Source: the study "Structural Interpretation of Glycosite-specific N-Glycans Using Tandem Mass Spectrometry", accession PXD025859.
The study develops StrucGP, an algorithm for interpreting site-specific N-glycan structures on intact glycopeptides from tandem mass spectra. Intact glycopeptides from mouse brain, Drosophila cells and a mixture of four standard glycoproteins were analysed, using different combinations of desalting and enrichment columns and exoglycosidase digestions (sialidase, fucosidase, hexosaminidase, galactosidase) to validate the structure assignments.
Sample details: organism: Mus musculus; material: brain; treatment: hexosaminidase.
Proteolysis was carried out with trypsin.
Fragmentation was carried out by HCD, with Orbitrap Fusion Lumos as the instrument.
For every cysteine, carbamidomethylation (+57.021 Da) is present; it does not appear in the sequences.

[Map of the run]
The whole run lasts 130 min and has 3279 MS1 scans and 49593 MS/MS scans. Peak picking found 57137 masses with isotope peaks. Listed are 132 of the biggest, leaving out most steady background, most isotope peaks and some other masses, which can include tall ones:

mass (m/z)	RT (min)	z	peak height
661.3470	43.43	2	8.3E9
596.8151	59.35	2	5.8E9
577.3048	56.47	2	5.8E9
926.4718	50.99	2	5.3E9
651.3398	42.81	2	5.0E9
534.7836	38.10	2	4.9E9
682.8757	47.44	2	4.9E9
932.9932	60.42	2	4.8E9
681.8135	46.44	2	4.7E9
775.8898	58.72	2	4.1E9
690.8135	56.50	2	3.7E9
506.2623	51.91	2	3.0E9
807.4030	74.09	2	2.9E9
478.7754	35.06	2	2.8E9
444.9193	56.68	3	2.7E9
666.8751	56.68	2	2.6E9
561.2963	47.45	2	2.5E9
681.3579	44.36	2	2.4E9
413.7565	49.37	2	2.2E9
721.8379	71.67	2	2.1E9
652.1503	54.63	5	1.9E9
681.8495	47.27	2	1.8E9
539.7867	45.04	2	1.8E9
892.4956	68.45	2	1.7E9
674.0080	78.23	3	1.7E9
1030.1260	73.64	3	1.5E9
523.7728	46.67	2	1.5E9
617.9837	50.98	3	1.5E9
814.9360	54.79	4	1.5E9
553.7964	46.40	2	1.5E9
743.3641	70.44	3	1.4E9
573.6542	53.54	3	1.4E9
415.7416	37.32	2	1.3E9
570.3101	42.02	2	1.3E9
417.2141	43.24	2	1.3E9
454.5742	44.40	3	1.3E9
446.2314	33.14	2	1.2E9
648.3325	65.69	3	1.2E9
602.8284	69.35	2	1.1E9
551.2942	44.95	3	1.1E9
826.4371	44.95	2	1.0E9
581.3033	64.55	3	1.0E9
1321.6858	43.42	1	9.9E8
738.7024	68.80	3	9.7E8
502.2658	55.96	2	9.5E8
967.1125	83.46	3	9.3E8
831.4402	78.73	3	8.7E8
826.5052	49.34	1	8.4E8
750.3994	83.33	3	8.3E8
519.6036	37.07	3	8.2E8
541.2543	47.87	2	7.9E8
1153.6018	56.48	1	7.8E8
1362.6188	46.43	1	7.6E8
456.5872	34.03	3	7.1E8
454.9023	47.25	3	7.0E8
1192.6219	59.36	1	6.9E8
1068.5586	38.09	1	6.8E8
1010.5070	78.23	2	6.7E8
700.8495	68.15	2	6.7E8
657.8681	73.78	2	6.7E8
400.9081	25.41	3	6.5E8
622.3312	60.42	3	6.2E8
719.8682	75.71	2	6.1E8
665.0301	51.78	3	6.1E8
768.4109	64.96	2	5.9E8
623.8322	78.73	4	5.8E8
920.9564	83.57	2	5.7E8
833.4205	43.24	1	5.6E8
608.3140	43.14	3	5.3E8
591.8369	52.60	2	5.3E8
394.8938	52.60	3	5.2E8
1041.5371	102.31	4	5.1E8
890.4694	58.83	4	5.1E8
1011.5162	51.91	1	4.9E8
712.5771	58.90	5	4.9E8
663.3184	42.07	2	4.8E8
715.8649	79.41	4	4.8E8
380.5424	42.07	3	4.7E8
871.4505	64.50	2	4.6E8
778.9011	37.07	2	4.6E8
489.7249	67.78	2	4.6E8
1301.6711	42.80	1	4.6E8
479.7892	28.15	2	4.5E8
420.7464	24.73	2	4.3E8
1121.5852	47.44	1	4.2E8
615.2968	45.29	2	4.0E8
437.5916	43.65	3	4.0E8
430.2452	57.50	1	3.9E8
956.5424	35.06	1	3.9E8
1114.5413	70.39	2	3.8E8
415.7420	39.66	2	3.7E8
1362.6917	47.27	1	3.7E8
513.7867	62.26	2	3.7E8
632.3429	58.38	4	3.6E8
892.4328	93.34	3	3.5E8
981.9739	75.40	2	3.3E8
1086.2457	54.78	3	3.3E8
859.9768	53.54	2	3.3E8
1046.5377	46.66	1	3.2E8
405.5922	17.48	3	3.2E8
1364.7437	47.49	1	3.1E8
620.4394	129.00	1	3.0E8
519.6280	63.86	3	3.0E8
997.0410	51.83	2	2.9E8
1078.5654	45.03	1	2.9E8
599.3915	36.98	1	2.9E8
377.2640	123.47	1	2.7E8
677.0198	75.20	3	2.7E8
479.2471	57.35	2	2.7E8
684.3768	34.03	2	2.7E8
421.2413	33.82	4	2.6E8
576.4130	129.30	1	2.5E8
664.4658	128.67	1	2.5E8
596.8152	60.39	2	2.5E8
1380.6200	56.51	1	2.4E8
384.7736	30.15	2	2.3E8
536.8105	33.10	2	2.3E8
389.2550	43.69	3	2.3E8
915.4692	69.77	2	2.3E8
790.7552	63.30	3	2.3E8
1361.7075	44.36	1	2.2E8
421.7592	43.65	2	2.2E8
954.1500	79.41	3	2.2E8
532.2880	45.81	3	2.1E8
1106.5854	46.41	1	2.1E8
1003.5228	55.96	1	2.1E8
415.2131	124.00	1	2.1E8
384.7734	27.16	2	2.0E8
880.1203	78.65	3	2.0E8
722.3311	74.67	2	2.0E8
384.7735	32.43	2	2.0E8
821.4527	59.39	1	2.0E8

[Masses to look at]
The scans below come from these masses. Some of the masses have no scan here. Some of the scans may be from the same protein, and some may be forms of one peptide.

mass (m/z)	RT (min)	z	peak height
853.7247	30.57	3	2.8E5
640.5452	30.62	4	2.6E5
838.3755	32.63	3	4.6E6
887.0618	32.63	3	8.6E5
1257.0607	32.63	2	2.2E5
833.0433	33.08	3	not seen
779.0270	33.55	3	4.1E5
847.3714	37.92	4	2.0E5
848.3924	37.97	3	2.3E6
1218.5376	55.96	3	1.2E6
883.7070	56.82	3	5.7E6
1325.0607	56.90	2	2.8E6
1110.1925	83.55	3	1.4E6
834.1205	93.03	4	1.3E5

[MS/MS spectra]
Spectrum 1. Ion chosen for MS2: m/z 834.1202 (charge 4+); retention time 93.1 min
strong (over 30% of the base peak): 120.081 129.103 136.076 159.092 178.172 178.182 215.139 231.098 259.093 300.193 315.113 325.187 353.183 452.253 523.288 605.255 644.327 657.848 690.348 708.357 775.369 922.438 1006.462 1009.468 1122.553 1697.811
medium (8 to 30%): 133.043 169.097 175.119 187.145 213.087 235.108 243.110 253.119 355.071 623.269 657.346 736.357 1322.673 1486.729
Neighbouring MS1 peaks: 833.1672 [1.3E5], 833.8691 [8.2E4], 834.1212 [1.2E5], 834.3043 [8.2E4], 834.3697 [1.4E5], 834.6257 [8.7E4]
Peak identities:
120.081 → Imm-F
133.043 → Imm-C(cam)
136.076 → Imm-Y
175.119 → y1
213.087 → int(PD)
231.098 → a2
235.108 → int(SF)
243.110 → int(NQ)
259.093 → b2
315.113 → int(PGC)
644.327 → y6
775.369 → y7
922.438 → y8
1006.462 → y18++
1009.468 → y9
1122.553 → y10
1322.673 → y12
1697.811 → y15
Putative peptide: EELETCMVNQSPGCPDYSILSFMGAFHGR selected as M+1 (tentative) or EELETCM[+15.9949]VNQAPGCPDYSILSFMGAFHGR selected as M+1 (speculative) or EELETCMVN[+0.9840]QSPGCPDYSILSFMGAFHGR (speculative)
From: 4-aminobutyrate aminotransferase, mitochondrial (Abat, P61922), if the peptide is right

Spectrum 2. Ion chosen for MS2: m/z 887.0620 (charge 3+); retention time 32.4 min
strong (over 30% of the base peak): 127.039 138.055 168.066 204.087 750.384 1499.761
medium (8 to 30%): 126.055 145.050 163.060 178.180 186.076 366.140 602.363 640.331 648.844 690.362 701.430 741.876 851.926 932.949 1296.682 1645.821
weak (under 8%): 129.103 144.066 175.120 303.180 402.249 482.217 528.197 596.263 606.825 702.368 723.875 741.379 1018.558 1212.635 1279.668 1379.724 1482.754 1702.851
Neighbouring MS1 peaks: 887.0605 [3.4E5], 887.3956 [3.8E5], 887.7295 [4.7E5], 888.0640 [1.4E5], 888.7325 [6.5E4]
Peak identities:
138.055 → HexNAc fragment
144.066 → HexNAc fragment
168.066 → HexNAc-2H2O
175.120 → y1
186.076 → HexNAc-H2O
204.087 → HexNAc
303.180 → y2
366.140 → HexHexNAc
402.249 → y3
482.217 → b4
528.197 → Hex2HexNAc
596.263 → b5
602.363 → y5
648.844 → Y0++
701.430 → y6
750.384 → Y1++
851.926 → Y2++
932.949 → Y3++
1296.682 → Y0
1499.761 → Y1
1645.821 → Y1+Fuc
1702.851 → Y2
Putative peptide: WTGHN[+1362.4808]VTVVQR (good)
From: Prolow-density lipoprotein receptor-related protein 1 (Lrp1, Q91ZX7)

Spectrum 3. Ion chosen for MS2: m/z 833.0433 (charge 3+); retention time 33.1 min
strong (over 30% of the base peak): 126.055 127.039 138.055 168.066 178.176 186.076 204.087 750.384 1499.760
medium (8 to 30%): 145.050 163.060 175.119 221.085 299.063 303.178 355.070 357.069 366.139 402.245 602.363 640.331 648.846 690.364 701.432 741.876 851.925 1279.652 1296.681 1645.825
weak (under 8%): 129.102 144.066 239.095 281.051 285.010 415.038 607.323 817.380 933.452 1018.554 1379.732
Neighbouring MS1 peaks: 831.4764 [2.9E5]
Peak identities:
138.055 → HexNAc fragment
144.066 → HexNAc fragment
168.066 → HexNAc-2H2O
175.119 → y1
186.076 → HexNAc-H2O
204.087 → HexNAc
303.178 → y2
366.139 → HexHexNAc
402.245 → y3
602.363 → y5
648.846 → Y0++
701.432 → y6
750.384 → Y1++
851.925 → Y2++
1296.681 → Y0
1499.760 → Y1
1645.825 → Y1+Fuc
Putative peptide: WTGHN[+1200.4280]VTVVQR (good)
From: Prolow-density lipoprotein receptor-related protein 1 (Lrp1, Q91ZX7)

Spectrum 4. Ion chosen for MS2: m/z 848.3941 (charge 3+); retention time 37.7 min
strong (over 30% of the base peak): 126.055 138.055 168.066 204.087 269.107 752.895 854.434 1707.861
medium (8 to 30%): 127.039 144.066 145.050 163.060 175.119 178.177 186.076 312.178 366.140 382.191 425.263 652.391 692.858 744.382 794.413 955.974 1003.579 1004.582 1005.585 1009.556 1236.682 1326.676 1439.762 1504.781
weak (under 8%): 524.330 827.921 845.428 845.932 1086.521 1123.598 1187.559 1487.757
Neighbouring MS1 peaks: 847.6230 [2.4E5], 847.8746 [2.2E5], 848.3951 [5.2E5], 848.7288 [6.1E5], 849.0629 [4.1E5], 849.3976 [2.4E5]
Peak identities:
138.055 → HexNAc fragment
144.066 → HexNAc fragment
168.066 → HexNAc-2H2O
175.119 → y1
186.076 → HexNAc-H2O
204.087 → HexNAc
269.107 → b2
312.178 → y2
366.140 → HexHexNAc
382.191 → b3
425.263 → y3
524.330 → y4
652.391 → y5
752.895 → Y0++
854.434 → Y1++
955.974 → Y2++
1009.556 → y9
1123.598 → y10
1236.682 → y11
1504.781 → Y0
1707.861 → Y1
Putative peptide: MHIN[+1038.3751]GSNVQVLHR (good)
From: Prolow-density lipoprotein receptor-related protein 1 (Lrp1, Q91ZX7)

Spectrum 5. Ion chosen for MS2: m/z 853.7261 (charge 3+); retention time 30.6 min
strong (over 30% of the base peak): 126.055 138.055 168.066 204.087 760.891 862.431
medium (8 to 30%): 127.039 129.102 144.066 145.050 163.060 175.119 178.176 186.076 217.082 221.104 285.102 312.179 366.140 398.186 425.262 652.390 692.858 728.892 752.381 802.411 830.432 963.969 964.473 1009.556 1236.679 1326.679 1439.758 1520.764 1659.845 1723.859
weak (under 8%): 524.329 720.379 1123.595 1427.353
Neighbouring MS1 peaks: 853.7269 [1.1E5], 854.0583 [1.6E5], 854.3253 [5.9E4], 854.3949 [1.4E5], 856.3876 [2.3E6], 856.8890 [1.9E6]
Peak identities:
138.055 → HexNAc fragment
144.066 → HexNAc fragment
168.066 → HexNAc-2H2O
175.119 → y1
186.076 → HexNAc-H2O
204.087 → HexNAc
221.104 → b2-CH4SO
285.102 → b2
312.179 → y2
366.140 → HexHexNAc
398.186 → b3
425.262 → y3
524.329 → y4
652.390 → y5
760.891 → Y0++
862.431 → Y1++
963.969 → Y2++
964.473 → Y2++ 13C
1009.556 → y9
1123.595 → y10
1236.679 → y11
1520.764 → Y0
1723.859 → Y1
Putative peptide: M[+15.9949]HINGSNVQVLHR with an N-glycan of about 1038 Da, composition not settled (good)
From: Prolow-density lipoprotein receptor-related protein 1 (Lrp1, Q91ZX7)

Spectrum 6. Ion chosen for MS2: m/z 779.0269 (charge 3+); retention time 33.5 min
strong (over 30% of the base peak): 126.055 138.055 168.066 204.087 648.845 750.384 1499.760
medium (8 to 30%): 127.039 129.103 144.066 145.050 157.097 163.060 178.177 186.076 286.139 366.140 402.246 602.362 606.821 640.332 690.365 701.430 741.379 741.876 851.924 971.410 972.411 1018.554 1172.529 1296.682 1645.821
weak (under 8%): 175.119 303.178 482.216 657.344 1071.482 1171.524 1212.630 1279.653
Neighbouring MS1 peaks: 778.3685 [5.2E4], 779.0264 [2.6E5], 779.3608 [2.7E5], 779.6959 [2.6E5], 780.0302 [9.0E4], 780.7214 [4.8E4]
Peak identities:
138.055 → HexNAc fragment
144.066 → HexNAc fragment
168.066 → HexNAc-2H2O
175.119 → y1
186.076 → HexNAc-H2O
204.087 → HexNAc
303.178 → y2
366.140 → HexHexNAc
402.246 → y3
482.216 → b4
602.362 → y5
648.845 → Y0++
701.430 → y6
750.384 → Y1++
851.924 → Y2++
1296.682 → Y0
1499.760 → Y1
1645.821 → Y1+Fuc
Putative peptide: WTGHN[+1038.3751]VTVVQR (good)
From: Prolow-density lipoprotein receptor-related protein 1 (Lrp1, Q91ZX7)

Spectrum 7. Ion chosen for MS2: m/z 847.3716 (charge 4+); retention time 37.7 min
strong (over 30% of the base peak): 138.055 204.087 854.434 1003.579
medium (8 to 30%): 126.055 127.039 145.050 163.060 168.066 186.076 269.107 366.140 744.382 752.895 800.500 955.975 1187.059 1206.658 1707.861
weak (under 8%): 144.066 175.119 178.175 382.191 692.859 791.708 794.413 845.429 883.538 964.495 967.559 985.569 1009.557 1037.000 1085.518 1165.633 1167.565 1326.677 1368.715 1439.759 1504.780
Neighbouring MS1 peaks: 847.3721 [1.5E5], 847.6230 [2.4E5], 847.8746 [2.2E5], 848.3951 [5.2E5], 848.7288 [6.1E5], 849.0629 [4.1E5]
Peak identities:
138.055 → HexNAc fragment
144.066 → HexNAc fragment
168.066 → HexNAc-2H2O
175.119 → y1
186.076 → HexNAc-H2O
204.087 → HexNAc
269.107 → b2
366.140 → HexHexNAc
382.191 → b3
752.895 → Y0++
854.434 → Y1++
955.975 → Y2++
1009.557 → y9
1037.000 → Y3++
1504.780 → Y0
1707.861 → Y1
Putative peptide: MHINGSNVQVLHR plus an N-glycan near 1882 Da; its composition is open (good)
From: Prolow-density lipoprotein receptor-related protein 1 (Lrp1, Q91ZX7)

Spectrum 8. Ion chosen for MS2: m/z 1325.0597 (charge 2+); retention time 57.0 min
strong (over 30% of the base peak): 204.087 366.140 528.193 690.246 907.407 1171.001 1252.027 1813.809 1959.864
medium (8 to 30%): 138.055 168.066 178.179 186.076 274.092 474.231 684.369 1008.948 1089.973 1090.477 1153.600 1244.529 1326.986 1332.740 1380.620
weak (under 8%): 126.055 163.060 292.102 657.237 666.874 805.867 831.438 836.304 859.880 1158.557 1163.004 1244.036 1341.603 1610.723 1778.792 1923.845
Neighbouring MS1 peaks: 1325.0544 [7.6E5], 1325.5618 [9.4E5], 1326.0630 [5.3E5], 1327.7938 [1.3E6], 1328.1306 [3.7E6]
Peak identities:
138.055 → HexNAc fragment
168.066 → HexNAc-2H2O
186.076 → HexNAc-H2O
204.087 → HexNAc
366.140 → HexHexNAc
474.231 → y4
528.193 → Hex2HexNAc
684.369 → y6
805.867 → Y0++
831.438 → y7
907.407 → Y1++
1008.948 → Y2++
1089.973 → Y3++
1090.477 → Y3++ 13C
1171.001 → Y4++
1252.027 → Y5++
1610.723 → Y0
1813.809 → Y1
1959.864 → Y1+Fuc
Putative peptide: FENQTCFPLPDSR with an N-glycan of about 1038 Da, composition not settled (good)
From: Versican core protein (Vcan, Q62059)

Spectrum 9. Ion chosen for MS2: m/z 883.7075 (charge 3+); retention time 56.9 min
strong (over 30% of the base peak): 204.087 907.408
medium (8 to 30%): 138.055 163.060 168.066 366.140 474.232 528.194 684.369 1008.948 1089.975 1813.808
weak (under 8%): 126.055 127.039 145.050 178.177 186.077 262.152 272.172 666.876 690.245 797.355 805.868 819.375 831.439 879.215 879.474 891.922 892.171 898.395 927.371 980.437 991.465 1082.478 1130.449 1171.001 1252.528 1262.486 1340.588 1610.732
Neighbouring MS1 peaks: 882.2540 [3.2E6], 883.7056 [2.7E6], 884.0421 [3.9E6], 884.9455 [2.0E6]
Peak identities:
138.055 → HexNAc fragment
168.066 → HexNAc-2H2O
186.077 → HexNAc-H2O
204.087 → HexNAc
262.152 → y2
366.140 → HexHexNAc
474.232 → y4
528.194 → Hex2HexNAc
684.369 → y6
805.868 → Y0++
831.439 → y7
907.408 → Y1++
927.371 → b7
980.437 → Y1+Fuc++
991.465 → y8
1008.948 → Y2++
1089.975 → Y3++
1171.001 → Y4++
1610.732 → Y0
1813.808 → Y1
Putative peptide: FEN[+1038.3751]QTCFPLPDSR (good)
From: Versican core protein (Vcan, Q62059)

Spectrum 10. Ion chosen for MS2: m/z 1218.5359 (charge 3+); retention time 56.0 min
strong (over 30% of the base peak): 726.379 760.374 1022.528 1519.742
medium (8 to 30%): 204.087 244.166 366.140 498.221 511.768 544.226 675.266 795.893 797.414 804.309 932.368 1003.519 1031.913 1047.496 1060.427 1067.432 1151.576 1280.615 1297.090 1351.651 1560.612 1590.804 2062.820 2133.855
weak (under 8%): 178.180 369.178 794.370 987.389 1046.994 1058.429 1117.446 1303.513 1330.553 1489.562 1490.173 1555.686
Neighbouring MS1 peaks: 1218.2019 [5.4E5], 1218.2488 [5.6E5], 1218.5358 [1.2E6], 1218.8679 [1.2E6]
Peak identities:
244.166 → y2
369.178 → int(PAAE)
498.221 → int(PAAEE)
511.768 → y10++
544.226 → b5
675.266 → b6
726.379 → y7
760.374 → y15++
795.893 → y16++
797.414 → y8
804.309 → b7
932.368 → b9
1022.528 → y10
1046.994 → y22++
1047.496 → y22++ 13C
1060.427 → b10
1117.446 → b11
1151.576 → y11
1280.615 → y12
1297.090 → y28++
1303.513 → b13
1351.651 → y13
1519.742 → y15
1560.612 → b16
2062.820 → b22
2133.855 → b23
Putative peptide: AEDEVMEGAQGGEDAATGDSAAAPAAEEPQAPAENAPK selected as M+1 (good)

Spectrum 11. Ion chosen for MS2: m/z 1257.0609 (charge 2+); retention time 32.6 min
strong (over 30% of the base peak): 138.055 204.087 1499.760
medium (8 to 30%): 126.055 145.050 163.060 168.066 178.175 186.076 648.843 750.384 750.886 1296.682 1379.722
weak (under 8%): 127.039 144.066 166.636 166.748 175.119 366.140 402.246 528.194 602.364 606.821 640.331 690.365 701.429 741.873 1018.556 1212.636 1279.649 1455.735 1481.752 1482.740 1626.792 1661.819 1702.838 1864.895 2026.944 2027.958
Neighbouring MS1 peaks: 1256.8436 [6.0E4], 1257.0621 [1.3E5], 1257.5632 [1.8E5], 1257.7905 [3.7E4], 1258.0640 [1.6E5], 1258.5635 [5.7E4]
Peak identities:
138.055 → HexNAc fragment
144.066 → HexNAc fragment
168.066 → HexNAc-2H2O
175.119 → y1
186.076 → HexNAc-H2O
204.087 → HexNAc
366.140 → HexHexNAc
402.246 → y3
528.194 → Hex2HexNAc
602.364 → y5
648.843 → Y0++
701.429 → y6
750.384 → Y1++
750.886 → Y1++ 13C
1296.682 → Y0
1499.760 → Y1
1702.838 → Y2
1864.895 → Y3
2026.944 → Y4
2027.958 → Y4 13C
Putative peptide: WTGHN[+1216.4229]VTVVQR (good)
From: Prolow-density lipoprotein receptor-related protein 1 (Lrp1, Q91ZX7)

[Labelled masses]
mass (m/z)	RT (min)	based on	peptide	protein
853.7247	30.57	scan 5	M[+15.9949]HINGSNVQVLHR carrying about 1038 Da of N-glycan of unsettled composition	Lrp1
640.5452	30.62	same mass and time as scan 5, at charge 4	M[+15.9949]HINGSNVQVLHR carrying about 1038 Da of N-glycan of unsettled composition	Lrp1
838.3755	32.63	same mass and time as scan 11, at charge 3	WTGHN[+1216.4229]VTVVQR	Lrp1
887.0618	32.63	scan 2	WTGHN[+1362.4808]VTVVQR	Lrp1
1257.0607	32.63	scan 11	WTGHN[+1216.4229]VTVVQR	Lrp1
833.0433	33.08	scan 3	WTGHN[+1200.4280]VTVVQR	Lrp1
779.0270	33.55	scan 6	WTGHN[+1038.3751]VTVVQR	Lrp1
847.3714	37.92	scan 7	MHINGSNVQVLHR carrying about 1882 Da of N-glycan of unsettled composition	Lrp1
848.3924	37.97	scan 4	MHIN[+1038.3751]GSNVQVLHR	Lrp1
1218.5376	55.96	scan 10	AEDEVMEGAQGGEDAATGDSAAAPAAEEPQAPAENAPK selected as M+1	-
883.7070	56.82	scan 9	FEN[+1038.3751]QTCFPLPDSR	Vcan
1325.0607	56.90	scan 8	FENQTCFPLPDSR, glycosylated (about 1038 Da of glycan, composition uncertain)	Vcan
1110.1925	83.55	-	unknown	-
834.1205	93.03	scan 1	EELETCMVNQSPGCPDYSILSFMGAFHGR selected as M+1 (uncertain)	Abat, if the peptide is right

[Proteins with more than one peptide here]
- Scans 2, 3, 4, 5, 6, 7 and 11: 2 peptides of Prolow-density lipoprotein receptor-related protein 1 (Lrp1, Q91ZX7). These scans cover residues 1508-1518 and 3087-3099 of its 4545 residues.